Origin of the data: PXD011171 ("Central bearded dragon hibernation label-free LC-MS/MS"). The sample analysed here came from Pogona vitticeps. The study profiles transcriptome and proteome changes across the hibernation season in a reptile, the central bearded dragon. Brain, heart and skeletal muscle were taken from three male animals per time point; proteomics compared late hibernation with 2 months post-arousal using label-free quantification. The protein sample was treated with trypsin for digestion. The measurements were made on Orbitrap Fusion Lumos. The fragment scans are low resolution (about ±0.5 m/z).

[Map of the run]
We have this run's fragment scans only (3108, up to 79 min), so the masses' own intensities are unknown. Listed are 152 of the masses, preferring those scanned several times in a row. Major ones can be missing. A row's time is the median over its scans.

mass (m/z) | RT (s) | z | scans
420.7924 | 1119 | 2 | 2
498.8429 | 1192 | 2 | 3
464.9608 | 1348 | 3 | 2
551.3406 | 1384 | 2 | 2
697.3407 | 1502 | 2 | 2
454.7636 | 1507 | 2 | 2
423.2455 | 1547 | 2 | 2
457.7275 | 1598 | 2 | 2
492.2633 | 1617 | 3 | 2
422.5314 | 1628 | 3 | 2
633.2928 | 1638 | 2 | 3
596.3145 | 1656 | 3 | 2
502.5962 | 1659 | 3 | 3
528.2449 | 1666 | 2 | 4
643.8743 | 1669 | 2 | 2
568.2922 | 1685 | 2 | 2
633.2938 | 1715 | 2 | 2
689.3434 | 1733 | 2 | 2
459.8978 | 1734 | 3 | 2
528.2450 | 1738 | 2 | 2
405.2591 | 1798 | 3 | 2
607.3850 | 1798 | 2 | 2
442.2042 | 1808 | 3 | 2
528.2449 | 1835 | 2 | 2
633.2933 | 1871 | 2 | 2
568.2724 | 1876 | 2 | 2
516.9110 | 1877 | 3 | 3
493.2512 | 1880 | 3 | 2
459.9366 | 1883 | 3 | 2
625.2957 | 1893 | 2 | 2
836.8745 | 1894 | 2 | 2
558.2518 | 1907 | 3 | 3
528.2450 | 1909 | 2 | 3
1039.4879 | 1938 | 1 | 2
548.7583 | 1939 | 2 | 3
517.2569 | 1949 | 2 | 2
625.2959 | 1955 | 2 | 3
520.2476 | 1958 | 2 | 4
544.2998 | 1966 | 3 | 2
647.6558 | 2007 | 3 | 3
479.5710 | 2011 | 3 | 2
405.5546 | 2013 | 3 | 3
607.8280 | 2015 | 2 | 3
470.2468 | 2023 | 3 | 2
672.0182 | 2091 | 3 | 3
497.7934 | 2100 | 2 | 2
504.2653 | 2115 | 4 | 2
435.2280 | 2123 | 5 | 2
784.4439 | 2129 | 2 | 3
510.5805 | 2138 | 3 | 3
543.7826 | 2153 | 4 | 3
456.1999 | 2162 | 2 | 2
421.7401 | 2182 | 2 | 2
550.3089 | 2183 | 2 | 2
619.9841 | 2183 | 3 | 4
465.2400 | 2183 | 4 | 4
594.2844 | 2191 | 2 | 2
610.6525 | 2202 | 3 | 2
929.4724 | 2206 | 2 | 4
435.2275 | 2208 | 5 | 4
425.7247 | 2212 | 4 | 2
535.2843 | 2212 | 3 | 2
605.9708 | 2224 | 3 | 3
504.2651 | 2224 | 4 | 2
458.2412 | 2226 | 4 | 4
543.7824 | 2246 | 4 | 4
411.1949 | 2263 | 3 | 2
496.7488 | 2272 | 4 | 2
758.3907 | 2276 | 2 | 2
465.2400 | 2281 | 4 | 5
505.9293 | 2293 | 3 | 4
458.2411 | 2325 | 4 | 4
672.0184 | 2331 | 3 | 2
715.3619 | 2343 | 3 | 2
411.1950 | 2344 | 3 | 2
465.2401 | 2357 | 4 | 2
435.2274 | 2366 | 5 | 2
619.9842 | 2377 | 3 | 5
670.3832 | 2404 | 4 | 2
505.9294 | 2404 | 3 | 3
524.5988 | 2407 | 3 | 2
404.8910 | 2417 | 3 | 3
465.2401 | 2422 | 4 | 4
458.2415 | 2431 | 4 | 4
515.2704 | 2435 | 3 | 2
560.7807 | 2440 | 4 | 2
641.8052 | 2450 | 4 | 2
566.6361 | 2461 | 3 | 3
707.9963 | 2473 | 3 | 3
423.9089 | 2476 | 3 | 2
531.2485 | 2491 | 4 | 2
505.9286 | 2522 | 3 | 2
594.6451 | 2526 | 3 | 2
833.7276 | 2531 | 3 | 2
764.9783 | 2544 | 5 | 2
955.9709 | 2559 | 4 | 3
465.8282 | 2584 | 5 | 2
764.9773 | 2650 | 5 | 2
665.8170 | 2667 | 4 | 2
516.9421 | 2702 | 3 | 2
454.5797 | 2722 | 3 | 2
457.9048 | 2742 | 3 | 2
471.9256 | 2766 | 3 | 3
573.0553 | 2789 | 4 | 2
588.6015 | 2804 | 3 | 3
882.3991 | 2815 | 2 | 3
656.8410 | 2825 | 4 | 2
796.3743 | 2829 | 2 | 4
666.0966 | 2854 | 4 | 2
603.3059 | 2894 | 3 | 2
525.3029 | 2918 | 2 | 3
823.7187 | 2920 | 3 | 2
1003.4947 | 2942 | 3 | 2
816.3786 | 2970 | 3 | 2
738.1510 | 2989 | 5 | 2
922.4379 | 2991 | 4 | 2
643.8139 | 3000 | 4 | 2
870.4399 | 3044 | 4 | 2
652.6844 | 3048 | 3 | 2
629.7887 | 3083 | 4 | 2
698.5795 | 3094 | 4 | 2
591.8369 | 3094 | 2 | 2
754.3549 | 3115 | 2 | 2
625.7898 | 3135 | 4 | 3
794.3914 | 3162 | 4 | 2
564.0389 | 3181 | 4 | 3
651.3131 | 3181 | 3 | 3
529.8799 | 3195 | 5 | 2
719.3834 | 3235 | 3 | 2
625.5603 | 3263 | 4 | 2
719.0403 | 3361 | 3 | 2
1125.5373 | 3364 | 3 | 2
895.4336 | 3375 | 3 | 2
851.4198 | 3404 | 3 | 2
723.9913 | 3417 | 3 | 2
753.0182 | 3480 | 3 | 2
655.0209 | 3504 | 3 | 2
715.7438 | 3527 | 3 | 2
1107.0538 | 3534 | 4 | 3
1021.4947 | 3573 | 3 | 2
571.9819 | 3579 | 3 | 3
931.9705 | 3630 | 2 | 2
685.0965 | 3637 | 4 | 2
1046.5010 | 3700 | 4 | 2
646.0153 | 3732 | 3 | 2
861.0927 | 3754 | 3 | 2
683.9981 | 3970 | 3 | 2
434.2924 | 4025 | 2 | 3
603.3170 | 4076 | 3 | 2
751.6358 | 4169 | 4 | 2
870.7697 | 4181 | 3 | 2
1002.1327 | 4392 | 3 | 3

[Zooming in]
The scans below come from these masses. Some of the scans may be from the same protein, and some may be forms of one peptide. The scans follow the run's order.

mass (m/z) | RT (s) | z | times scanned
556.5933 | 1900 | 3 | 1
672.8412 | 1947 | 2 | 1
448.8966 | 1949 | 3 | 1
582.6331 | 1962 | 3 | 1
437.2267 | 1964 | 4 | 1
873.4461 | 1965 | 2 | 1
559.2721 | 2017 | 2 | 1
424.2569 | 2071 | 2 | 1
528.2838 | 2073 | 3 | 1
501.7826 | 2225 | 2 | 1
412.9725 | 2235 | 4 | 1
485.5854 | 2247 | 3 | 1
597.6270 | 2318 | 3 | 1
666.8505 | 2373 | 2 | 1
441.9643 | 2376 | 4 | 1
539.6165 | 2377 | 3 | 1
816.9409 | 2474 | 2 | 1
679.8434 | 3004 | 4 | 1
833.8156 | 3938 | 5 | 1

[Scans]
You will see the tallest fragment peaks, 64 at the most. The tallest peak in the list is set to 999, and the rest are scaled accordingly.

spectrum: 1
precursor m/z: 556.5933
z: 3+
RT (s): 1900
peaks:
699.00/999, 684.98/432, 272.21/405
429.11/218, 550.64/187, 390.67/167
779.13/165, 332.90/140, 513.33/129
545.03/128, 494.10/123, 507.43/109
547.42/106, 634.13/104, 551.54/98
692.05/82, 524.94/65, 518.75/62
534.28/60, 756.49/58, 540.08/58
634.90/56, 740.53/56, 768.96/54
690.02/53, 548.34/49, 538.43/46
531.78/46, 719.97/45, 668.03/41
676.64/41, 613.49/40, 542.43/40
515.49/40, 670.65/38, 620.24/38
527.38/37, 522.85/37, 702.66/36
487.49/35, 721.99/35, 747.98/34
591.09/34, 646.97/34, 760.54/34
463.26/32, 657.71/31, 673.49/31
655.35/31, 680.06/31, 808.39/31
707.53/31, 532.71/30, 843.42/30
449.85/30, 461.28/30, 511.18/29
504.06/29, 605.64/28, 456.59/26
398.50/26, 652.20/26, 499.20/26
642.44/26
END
Top candidate: GGGPDDRGMGGGPREPR (90%)
Source protein: Eukaryotic translation initiation factor 4H (EIF4H, A0ABM5EN12)
Ion assignments:
y2	272.21
y11+++	390.67
y12+++	429.11
b6	499.20
y10++	507.43
b13-H2O++	547.42
prec-H2O+++	550.64
b14++ or y12-H2O++	634.13
b7	655.35
b15++	699.00
b9	843.42

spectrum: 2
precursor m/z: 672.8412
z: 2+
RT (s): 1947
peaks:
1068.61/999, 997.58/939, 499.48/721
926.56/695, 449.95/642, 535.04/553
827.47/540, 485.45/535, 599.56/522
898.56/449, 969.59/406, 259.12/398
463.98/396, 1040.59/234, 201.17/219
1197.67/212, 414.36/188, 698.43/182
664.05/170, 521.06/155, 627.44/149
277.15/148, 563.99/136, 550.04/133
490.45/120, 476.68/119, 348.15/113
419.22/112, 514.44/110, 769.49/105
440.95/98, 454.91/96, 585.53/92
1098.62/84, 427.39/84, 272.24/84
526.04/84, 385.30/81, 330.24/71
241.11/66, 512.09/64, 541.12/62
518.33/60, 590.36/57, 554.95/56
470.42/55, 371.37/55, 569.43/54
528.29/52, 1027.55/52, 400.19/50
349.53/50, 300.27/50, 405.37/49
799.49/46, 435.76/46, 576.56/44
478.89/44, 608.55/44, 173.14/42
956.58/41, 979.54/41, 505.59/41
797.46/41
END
Top candidate: ARKAAEAEVAAEE (99%)
Source protein: NADH dehydrogenase [ubiquinone] 1 beta subcomplex subunit 10 (NDUFB10, A0ABM5F100)
Ion assignments:
y2-H2O	259.12
y2	277.15
y3-H2O	330.24
y3	348.15
b8++	414.36
y4	419.22
b4	427.39
b9++	463.98
a5	470.42
b10++	499.48
y5	518.33
b11++	535.04
b12++	599.56
b6	627.44
prec-H2O++	664.05
b7	698.43
a8	799.49
b8	827.47
b9	926.56
b10-H2O	979.54
b10	997.58
a11	1040.59
b11	1068.61
b12	1197.67

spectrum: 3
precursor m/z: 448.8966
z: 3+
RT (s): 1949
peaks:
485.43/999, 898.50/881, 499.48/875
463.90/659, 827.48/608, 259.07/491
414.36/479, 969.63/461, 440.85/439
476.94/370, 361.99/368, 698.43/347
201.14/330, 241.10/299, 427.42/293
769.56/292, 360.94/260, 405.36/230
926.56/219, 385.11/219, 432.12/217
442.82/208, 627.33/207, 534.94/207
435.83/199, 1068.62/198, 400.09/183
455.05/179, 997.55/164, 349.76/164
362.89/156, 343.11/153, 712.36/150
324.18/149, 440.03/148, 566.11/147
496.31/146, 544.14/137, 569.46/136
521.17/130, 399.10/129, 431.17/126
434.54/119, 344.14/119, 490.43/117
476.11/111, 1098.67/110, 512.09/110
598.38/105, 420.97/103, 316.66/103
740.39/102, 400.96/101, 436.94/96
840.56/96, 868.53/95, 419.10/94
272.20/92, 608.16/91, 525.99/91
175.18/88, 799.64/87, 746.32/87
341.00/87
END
The same neutral mass as scan 2, at another charge and at about the same time. The peaks in common include that scan's b8++, b9, b9++, b10, b10++, b11, b11++ and y4.
Top candidate: ARKAAEAEVAAEE (99%)
Source protein: NADH dehydrogenase [ubiquinone] 1 beta subcomplex subunit 10 (NDUFB10, A0ABM5F100)
Ion assignments:
b7++	349.76
b8-H2O++	405.36
b8++	414.36
y4	419.10
b4	427.42
b9++	463.90
b10-H2O++	490.43
b10++	499.48
b11-H2O++	525.99
b11++	534.94
b6	627.33
b7	698.43
b8	827.48
b9	926.56
b10	997.55
b11	1068.62

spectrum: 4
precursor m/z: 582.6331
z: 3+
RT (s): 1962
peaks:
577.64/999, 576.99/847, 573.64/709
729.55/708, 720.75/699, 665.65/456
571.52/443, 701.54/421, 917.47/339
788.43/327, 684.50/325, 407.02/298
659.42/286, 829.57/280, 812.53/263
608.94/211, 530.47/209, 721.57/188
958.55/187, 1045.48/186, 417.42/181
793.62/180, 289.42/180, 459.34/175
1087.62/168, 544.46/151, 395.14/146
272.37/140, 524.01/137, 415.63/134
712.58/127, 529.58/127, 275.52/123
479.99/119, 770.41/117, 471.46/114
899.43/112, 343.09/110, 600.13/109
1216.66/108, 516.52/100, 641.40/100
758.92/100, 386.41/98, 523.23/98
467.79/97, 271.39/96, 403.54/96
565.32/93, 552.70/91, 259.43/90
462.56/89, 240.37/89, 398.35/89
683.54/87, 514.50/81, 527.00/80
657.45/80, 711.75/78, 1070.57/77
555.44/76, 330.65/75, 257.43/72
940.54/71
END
Top candidate: C[Carbamidomethyl]KQLEEEQQGLQKK (99%)
Source protein: Tropomyosin beta chain isoform X4 (TPM2, A0ABM5FUX8)
Ion assignments:
b5++	330.65
y7++	415.63
b3	417.42
b7++	459.34
y8++	479.99
b8-H2O++	514.50
y4	516.52
b8++	523.23
y13+++	529.58
b4	530.47
y9++	544.46
y5-H2O	555.44
y5	573.64
prec-H2O+++	576.99
y10++	608.94
b5-H2O	641.40
b5	659.42
y11++	665.65
y6-H2O	683.54
y6-NH3	684.50
y6	701.54
y12++	729.55
b6-H2O	770.41
b6	788.43
y13++	793.62
y7-NH3	812.53
y7	829.57
b7-H2O	899.43
b7	917.47
y8-H2O	940.54
y8	958.55
b8	1045.48
y9-NH3	1070.57
y9	1087.62
y10	1216.66

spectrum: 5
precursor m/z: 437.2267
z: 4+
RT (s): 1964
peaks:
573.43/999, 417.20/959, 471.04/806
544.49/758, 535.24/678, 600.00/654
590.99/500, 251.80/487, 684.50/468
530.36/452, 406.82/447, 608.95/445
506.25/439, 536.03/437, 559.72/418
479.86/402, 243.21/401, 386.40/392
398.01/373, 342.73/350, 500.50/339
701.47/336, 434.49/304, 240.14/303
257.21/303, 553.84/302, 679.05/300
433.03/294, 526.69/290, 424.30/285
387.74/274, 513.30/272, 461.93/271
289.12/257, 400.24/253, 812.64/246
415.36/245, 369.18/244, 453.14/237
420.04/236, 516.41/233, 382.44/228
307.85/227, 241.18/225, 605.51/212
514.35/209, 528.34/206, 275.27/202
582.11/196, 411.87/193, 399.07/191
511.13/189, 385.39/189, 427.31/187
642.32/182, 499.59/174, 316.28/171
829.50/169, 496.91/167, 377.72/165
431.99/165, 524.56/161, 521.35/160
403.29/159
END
Same neutral mass as scan 4, at another charge and at about the same time. Shared peaks include scan 4's y4, y5, y6, y7, y7++, y8++, y9++ and y10++.
Top candidate: C[Carbamidomethyl]KQLEEEQQGLQKK (99%)
Source protein: Tropomyosin beta chain isoform X4 (TPM2, A0ABM5FUX8)
Ion assignments:
y2-H2O	257.21
y2	275.27
b2	289.12
y3	403.29
y7++	415.36
b3	417.20
prec-H2O++++	433.03
y8++	479.86
b4-NH3	513.30
y4	516.41
b4	530.36
y9++	544.49
y5	573.43
y10++	608.95
b5-NH3	642.32
y6	701.47
y7	829.50

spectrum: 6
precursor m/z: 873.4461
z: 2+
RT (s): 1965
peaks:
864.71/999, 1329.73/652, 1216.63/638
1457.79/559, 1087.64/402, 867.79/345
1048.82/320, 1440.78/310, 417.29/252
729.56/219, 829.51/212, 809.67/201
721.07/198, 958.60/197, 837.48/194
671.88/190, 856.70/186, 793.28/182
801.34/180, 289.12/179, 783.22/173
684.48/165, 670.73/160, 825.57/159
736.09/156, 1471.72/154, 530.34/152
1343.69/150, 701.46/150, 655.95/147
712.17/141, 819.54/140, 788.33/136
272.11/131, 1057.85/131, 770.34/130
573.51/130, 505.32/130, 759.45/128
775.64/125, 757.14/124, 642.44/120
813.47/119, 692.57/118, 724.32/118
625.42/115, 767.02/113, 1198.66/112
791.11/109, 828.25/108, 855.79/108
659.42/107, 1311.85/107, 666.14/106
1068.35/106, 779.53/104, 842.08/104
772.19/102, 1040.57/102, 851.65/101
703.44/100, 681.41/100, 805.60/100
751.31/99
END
Same neutral mass as scan 5, at another charge and at about the same time. Recurring here: scan 5's b2, b3, b4, y5, y6 and y7.
Top candidate: C[Carbamidomethyl]KQLEEEQQGLQKK (99%)
Source protein: Tropomyosin beta chain isoform X4 (TPM2, A0ABM5FUX8)
Ion assignments:
b2-NH3	272.11
b2	289.12
b3	417.29
b4	530.34
y5	573.51
b5	659.42
y6	701.46
y12++	729.56
b6-H2O	770.34
b6	788.33
y7	829.51
prec-H2O++	864.71
y8	958.60
y9	1087.64
y10-H2O	1198.66
y10	1216.63
y11	1329.73
b11	1343.69
y12-NH3	1440.78
y12	1457.79
b12	1471.72

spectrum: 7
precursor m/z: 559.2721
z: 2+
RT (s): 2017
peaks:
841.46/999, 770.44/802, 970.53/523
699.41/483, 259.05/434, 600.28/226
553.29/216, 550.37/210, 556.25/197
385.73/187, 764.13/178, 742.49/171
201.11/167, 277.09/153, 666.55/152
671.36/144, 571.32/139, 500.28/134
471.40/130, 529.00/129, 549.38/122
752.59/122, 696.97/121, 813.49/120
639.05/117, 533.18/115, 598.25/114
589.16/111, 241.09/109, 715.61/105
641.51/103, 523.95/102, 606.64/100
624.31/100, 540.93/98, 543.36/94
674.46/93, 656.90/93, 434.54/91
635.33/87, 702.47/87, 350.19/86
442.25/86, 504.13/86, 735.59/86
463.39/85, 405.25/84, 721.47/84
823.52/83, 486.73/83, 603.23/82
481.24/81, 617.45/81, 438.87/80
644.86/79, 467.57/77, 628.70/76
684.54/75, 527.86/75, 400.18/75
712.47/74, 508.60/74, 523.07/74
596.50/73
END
Relative to scan 2, the neutral mass is about 227.14 Da lighter. The peaks in common include that scan's y2. Shifted by that mass: scan 2's b6 to 400.18 (b4 here), b7 to 471.40 (b5 here), b8 to 600.28 (b6 here), b9 to 699.41 (b7 here), b10 to 770.44 (b8 here).
Top candidate: KAAEAEVAAEE (99%)
Source protein: NADH dehydrogenase [ubiquinone] 1 beta subcomplex subunit 10 (NDUFB10, A0ABM5F100)
Ion assignments:
y2	277.09
b4	400.18
b5	471.40
y5-H2O	500.28
prec-H2O++	550.37
b6	600.28
b7	699.41
a8	742.49
b8	770.44
a9	813.49
b9-H2O	823.52
b9	841.46
b10	970.53

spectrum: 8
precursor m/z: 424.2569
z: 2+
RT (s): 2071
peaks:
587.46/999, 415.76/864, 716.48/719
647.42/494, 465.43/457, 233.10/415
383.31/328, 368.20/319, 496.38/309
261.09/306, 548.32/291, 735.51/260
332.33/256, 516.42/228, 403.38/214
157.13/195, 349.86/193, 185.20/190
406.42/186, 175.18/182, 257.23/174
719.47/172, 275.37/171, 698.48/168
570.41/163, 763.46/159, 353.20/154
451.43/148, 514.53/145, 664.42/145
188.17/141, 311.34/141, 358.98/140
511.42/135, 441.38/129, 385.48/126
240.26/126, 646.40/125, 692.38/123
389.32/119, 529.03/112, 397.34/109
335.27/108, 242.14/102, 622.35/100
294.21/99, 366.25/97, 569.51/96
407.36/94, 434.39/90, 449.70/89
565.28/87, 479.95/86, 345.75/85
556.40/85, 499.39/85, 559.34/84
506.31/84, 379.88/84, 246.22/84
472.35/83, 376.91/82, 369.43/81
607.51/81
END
Top candidate: MEAIKKK (95%)
Source protein: Tropomyosin beta chain isoform X4 (TPM2, A0ABM5FUX8)
Ion assignments:
a2	233.10
y2-H2O	257.23
b2	261.09
y2	275.37
y3	403.38
y4-NH3	499.39
y4	516.42
y5-NH3	570.41
y5	587.46
y6-H2O	698.48
y6	716.48

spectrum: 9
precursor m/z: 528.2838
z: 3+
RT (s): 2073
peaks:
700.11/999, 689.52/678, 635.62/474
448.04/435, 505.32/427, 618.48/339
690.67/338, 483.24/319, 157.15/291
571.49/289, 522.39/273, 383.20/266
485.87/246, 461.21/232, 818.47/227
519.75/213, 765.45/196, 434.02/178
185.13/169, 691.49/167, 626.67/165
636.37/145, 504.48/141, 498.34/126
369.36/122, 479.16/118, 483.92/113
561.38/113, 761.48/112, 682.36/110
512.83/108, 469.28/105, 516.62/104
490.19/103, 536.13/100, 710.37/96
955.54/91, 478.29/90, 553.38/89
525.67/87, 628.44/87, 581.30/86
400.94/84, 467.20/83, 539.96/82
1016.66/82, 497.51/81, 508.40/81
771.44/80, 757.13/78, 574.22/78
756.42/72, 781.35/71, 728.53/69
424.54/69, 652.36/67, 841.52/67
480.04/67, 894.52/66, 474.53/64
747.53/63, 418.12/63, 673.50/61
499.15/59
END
Top candidate: ALEKADHEALAMRK (99%)
Source protein: Endoplasmic reticulum transmembrane protein (BCAP31, A0A6J0TJQ0)
Ion assignments:
a2	157.15
b2	185.13
b7++	383.20
y7-H2O++	400.94
b8++	448.04
y12+++	467.20
y8++	478.29
b9++	483.24
y4	505.32
prec-H2O+++	522.39
y9++	536.13
b10++	539.96
y10++	571.49
y5	618.48
b6	628.44
y11++	635.62
y6	689.52
y6 iso1	690.67
y12++	700.11
y13++	756.42
b7	765.45
y7	818.47
b8	894.52
y8	955.54

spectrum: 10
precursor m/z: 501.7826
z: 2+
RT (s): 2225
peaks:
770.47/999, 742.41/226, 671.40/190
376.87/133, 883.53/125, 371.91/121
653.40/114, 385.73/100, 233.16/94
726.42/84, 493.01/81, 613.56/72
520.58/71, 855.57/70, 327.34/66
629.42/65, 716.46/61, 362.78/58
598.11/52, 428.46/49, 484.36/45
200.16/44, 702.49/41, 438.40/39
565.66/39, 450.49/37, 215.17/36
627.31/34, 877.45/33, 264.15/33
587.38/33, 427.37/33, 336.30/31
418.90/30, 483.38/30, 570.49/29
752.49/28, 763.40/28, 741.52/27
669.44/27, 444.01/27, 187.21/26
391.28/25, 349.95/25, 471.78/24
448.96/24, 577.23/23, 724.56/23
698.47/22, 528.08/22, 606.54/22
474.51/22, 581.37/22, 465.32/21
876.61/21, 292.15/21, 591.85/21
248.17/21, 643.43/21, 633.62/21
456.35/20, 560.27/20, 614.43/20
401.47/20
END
Top candidate: TGRTGPTVIT (98%)
Source protein: Phosphoglucomutase-1 isoform X2 (PGM1, A0A6J0URR4)
Ion assignments:
y2-H2O	215.17
y2	233.16
b8-H2O++	376.87
b8++	385.73
b5-NH3	456.35
prec-H2O++	493.01
y6	587.38
b7-H2O	653.40
b7	671.40
a8	742.41
b8-H2O	752.49
b8	770.47
b9	883.53

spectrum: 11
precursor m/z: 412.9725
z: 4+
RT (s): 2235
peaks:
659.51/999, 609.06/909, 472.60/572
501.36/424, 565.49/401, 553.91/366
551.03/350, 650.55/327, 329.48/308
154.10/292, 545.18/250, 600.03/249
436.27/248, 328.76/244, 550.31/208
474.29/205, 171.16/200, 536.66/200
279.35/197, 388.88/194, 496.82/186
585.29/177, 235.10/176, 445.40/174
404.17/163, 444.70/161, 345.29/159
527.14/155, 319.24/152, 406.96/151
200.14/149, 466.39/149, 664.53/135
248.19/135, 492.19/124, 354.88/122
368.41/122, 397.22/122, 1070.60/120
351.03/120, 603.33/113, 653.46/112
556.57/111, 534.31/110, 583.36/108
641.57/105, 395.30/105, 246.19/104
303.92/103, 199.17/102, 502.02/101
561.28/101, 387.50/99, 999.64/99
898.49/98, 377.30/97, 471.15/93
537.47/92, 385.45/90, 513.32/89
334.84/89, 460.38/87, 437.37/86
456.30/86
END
Top candidate: SM[Oxidation]PTSGAIDRVAKATK (99%)
Source protein: Phosphoglucomutase-1 isoform X2 (PGM1, A0A6J0URR4)
Ion assignments:
b2	235.10
y2	248.19
y3	319.24
y9+++	334.84
y7++	387.50
y14+++	472.60
y9++	501.36
y11++	565.49
y12++	609.06
y13-H2O++	650.55
y13++	659.51

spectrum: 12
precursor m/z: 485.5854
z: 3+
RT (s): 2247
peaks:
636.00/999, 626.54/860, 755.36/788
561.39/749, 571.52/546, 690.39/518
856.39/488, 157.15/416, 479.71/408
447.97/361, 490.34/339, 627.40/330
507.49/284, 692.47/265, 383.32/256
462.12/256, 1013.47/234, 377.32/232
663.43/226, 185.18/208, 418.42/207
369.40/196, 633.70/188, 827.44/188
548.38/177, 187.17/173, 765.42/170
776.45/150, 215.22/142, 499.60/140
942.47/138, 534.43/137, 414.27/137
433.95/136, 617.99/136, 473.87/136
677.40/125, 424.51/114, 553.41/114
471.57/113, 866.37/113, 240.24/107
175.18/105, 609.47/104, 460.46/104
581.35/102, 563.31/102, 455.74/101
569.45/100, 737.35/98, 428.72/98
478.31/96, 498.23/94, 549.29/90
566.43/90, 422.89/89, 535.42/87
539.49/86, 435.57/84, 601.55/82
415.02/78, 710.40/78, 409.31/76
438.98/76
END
Against scan 9, the neutral mass is about 128.10 Da lighter. Shared peaks include scan 9's b2, b7, b7++ and b8++. Moved by the same mass: scan 9's y4 to 377.32 (y3 here), y5 to 490.34 (y4 here), y6 to 561.39 (y5 here), y7 to 690.39 (y6 here), y8 to 827.44 (y7 here).
Top candidate: ALEKADHEALAMR (99%)
Source protein: Endoplasmic reticulum transmembrane protein (BCAP31, A0A6J0TJQ0)
Ion assignments:
a2 or y1-H2O	157.15
y1	175.18
b2	185.18
y3	377.32
b7++	383.32
y7++ or a4	414.27
b8-H2O++	438.98
b8++	447.97
prec-H2O+++	479.71
y4	490.34
y9++	507.49
y5	561.39
b11-H2O++	566.43
y10++	571.52
y11++	636.00
y6	690.39
y12++	692.47
b7	765.42
y7	827.44
y8	942.47
y9	1013.47

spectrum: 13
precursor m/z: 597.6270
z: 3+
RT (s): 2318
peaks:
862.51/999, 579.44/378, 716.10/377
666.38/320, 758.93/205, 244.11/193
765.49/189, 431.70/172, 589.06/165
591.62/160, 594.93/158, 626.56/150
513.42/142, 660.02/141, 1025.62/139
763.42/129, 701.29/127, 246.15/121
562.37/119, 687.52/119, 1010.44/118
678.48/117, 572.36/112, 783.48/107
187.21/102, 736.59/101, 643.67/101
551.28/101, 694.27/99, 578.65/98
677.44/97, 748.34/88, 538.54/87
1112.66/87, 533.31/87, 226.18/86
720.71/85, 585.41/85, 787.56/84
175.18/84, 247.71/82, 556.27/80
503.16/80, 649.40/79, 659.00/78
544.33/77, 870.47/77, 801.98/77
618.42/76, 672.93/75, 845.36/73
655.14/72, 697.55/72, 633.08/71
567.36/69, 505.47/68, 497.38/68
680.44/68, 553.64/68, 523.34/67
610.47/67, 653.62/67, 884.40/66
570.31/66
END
Top candidate: SSSVGSSSSYPVSPAHVR (99%)
Source protein: Plectin isoform X1 (PLEC, A0A6J0ULI9)
Ion assignments:
y1	175.18
b3-H2O	244.11
y9++	513.42
y5-NH3	562.37
y5	579.44
y6-NH3	649.40
y6	666.38
y13-H2O++	678.48
y13++	687.52
y14++	716.10
b9-H2O	748.34
y7	765.49
y8	862.51
y9	1025.62
y10	1112.66

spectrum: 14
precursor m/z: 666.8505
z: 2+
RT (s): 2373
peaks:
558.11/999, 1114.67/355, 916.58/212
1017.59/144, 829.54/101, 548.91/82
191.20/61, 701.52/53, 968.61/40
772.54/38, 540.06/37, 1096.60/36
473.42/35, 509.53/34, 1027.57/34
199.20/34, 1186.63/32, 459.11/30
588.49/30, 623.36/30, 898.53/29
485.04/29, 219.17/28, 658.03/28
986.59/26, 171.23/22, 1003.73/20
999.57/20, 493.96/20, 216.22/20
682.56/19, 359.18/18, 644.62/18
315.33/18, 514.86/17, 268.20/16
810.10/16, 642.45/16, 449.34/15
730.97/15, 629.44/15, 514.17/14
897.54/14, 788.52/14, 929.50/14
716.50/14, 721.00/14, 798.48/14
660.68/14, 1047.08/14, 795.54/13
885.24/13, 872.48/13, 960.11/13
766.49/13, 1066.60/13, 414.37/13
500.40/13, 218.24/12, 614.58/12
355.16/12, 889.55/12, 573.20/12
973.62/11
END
Top candidate: SMPTSGAIDRVAK (99%)
Source protein: Phosphoglucomutase-1 isoform X2 (PGM1, A0A6J0URR4)
Ion assignments:
a2	191.20
b2	219.17
y9++	459.11
y4	473.42
y10++	509.53
y11-H2O++	548.91
y11++	558.11
y5	588.49
y12++	623.36
prec-H2O++	658.03
y6	701.52
y7	772.54
y8	829.54
y9-H2O	898.53
y9	916.58
y10	1017.59
y11-H2O	1096.60
y11	1114.67
b12	1186.63

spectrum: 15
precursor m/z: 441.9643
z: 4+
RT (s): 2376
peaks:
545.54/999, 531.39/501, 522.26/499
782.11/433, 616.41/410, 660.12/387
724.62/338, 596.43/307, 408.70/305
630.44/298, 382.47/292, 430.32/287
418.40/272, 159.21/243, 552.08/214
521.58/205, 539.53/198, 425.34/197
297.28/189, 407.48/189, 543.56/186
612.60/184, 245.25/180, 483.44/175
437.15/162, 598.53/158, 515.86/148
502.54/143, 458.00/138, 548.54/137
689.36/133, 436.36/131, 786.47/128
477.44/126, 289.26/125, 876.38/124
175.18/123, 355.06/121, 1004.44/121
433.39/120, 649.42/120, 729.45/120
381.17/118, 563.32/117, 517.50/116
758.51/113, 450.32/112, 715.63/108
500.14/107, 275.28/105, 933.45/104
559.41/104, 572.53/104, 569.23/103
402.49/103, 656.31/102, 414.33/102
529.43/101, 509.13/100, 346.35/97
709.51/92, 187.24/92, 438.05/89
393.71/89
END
Top candidate: MADESERGMKVIENR (99%)
Source protein: Tropomyosin beta chain isoform X4 (TPM2, A0ABM5FUX8)
Ion assignments:
y1	175.18
y2	289.26
y3	418.40
y4	531.39
y14+++	545.54
y9++	552.08
y10++	616.41
y5	630.44
y11++	660.12
y12++	724.62
y6	758.51
y13++	782.11
b8	876.38

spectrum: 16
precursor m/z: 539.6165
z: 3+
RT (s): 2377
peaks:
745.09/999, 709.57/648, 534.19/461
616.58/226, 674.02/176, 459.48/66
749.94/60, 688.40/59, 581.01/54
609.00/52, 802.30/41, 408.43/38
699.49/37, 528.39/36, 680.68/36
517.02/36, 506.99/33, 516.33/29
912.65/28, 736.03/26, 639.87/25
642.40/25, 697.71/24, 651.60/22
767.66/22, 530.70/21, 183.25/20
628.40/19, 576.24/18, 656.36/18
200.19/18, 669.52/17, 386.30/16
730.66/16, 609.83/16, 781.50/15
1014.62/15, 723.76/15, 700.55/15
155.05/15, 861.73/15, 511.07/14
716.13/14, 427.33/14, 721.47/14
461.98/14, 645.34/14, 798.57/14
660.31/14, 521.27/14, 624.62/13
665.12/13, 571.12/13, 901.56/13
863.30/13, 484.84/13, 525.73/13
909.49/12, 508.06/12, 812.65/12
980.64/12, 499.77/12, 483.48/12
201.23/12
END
Top candidate: KAADAESEVASLNRR (99%)
Source protein: Tropomyosin beta chain isoform X4 (TPM2, A0ABM5FUX8)
Ion assignments:
y7++	408.43
y9++	516.33
y10++	581.01
y11++	616.58
y12++	674.02
y6-NH3	699.49
y6-NH3 iso1	700.55
y13++	709.57
y14-H2O++	736.03
y14++	745.09
b8	802.30

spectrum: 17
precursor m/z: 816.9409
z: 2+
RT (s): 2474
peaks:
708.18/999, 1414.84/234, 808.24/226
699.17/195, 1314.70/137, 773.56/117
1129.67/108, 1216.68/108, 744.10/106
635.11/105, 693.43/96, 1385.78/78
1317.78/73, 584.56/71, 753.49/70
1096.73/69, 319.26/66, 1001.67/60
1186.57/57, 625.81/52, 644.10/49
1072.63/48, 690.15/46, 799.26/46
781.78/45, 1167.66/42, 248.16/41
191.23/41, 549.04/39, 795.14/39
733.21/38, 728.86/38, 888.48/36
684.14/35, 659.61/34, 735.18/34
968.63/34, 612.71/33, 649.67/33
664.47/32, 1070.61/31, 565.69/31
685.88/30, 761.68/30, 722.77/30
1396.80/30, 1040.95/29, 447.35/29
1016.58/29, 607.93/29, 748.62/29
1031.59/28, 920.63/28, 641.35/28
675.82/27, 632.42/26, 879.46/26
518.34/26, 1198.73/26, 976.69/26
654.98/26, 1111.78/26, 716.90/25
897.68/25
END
Relative to scan 14, this peptide measures about 300.18 Da heavier. Shared peaks include scan 14's b12. Moved by the same mass: that scan's y4 to 773.56 (y7 here), y5 to 888.48 (y8 here), y6 to 1001.67 (y9 here), y7 to 1072.63 (y10 here), y8 to 1129.67 (y11 here).
Top candidate: SMPTSGAIDRVAKATK (99%)
Source protein: Phosphoglucomutase-1 isoform X2 (PGM1, A0A6J0URR4)
Ion assignments:
a2	191.23
y2	248.16
y3	319.26
y4	447.35
y5	518.34
b7	632.42
b14++	693.43
y14-H2O++	699.17
y14++	708.18
b15++	744.10
y7	773.56
prec-H2O++	808.24
y8	888.48
y9	1001.67
b10	1016.58
y10	1072.63
y11-H2O	1111.78
y11	1129.67
b12	1186.57
y12-H2O	1198.73
y12	1216.68
b13	1314.70
y13	1317.78
b14	1385.78
y14-H2O	1396.80
y14	1414.84

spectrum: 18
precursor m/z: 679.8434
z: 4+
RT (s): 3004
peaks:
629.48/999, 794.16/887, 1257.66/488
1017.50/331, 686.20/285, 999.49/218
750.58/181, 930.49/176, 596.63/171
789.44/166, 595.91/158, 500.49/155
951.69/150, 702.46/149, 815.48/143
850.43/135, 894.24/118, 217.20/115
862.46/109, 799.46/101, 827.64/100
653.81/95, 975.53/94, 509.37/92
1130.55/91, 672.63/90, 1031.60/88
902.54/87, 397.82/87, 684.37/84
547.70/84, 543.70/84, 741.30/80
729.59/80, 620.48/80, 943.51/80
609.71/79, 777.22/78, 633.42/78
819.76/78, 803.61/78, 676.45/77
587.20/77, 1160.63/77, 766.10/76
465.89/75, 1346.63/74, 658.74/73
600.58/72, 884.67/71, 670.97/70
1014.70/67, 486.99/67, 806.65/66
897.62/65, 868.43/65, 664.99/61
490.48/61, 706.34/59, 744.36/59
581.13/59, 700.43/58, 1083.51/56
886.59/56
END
Top candidate: not identified

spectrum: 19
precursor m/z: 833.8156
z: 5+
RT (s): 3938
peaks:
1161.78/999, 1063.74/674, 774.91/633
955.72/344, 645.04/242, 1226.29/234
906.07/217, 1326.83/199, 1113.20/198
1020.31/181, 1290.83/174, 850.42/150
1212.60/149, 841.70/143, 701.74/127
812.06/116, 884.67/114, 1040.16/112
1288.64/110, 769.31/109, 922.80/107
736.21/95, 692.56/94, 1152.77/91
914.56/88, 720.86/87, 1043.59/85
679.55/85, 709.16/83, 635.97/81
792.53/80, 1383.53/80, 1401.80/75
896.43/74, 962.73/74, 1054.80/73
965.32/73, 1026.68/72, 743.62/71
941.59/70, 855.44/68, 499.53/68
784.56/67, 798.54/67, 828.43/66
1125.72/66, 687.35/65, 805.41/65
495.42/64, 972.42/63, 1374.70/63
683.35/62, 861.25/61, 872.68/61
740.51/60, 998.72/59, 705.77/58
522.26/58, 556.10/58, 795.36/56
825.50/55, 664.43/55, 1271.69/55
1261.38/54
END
Top candidate: QKEVNENFAIDLIAEEPVSEVETRVISC[Carbamidomethyl]DGGGGALGHPK (99%)
Source protein: NADH dehydrogenase [ubiquinone] iron-sulfur protein 6, mitochondrial (NDUFS6, A0A6J0TWA4)
Ion assignments:
b8++	495.42
b11++	645.04
y7	679.55
b12++	701.74
y8	736.21
y23+++	774.91
y17++	841.70
y10	850.42
y26+++	884.67
y18++	906.07
b24+++	914.56
y19++	955.72
b8-NH3	972.42
y20++	1020.31
b9-NH3	1043.59
y21++	1063.74
y22++	1113.20
y23-H2O++	1152.77
y23++	1161.78
y13	1212.60
y24++	1226.29
b11	1288.64
y25++	1290.83
b12	1401.80

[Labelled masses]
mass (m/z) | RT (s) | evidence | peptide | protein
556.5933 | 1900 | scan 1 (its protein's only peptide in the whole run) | GGGPDDRGMGGGPREPR | EIF4H (rests on one peptide)
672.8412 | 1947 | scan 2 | ARKAAEAEVAAEE | NDUFB10
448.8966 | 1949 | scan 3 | ARKAAEAEVAAEE | NDUFB10
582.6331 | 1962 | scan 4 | C[Carbamidomethyl]KQLEEEQQGLQKK | TPM2
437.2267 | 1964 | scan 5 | C[Carbamidomethyl]KQLEEEQQGLQKK | TPM2
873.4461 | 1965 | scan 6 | C[Carbamidomethyl]KQLEEEQQGLQKK | TPM2
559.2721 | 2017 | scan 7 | KAAEAEVAAEE | NDUFB10
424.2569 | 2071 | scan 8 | MEAIKKK | TPM2
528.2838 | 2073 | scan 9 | ALEKADHEALAMRK | BCAP31
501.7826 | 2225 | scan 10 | TGRTGPTVIT | PGM1
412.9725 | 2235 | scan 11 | SM[Oxidation]PTSGAIDRVAKATK | PGM1
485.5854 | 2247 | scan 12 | ALEKADHEALAMR | BCAP31
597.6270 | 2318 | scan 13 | SSSVGSSSSYPVSPAHVR | PLEC
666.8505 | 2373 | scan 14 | SMPTSGAIDRVAK | PGM1
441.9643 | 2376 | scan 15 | MADESERGMKVIENR | TPM2
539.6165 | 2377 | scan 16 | KAADAESEVASLNRR | TPM2
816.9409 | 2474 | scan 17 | SMPTSGAIDRVAKATK | PGM1
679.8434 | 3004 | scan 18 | not assigned | -
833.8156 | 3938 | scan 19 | QKEVNENFAIDLIAEEPVSEVETRVISC[Carbamidomethyl]DGGGGALGHPK | NDUFS6

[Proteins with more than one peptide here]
- Scans 2, 3 and 7: 2 peptides of NADH dehydrogenase [ubiquinone] 1 beta subcomplex subunit 10 (NDUFB10, A0ABM5F100). These scans cover residues 166-178 of its 178 residues.
- Scans 4, 5, 6, 8, 15 and 16: 4 peptides of Tropomyosin beta chain isoform X4 (TPM2, A0ABM5FUX8). These scans cover residues 1-7, 36-49, 77-91 and 119-133 of its 284 residues.
- Scans 9 and 12: 2 peptides of Endoplasmic reticulum transmembrane protein (BCAP31, A0A6J0TJQ0). These scans cover residues 202-215 of its 247 residues.
- Scans 10, 11, 14 and 17: 3 peptides of Phosphoglucomutase-1 isoform X2 (PGM1, A0A6J0URR4). These scans cover residues 338-353 and 557-566 of its 566 residues.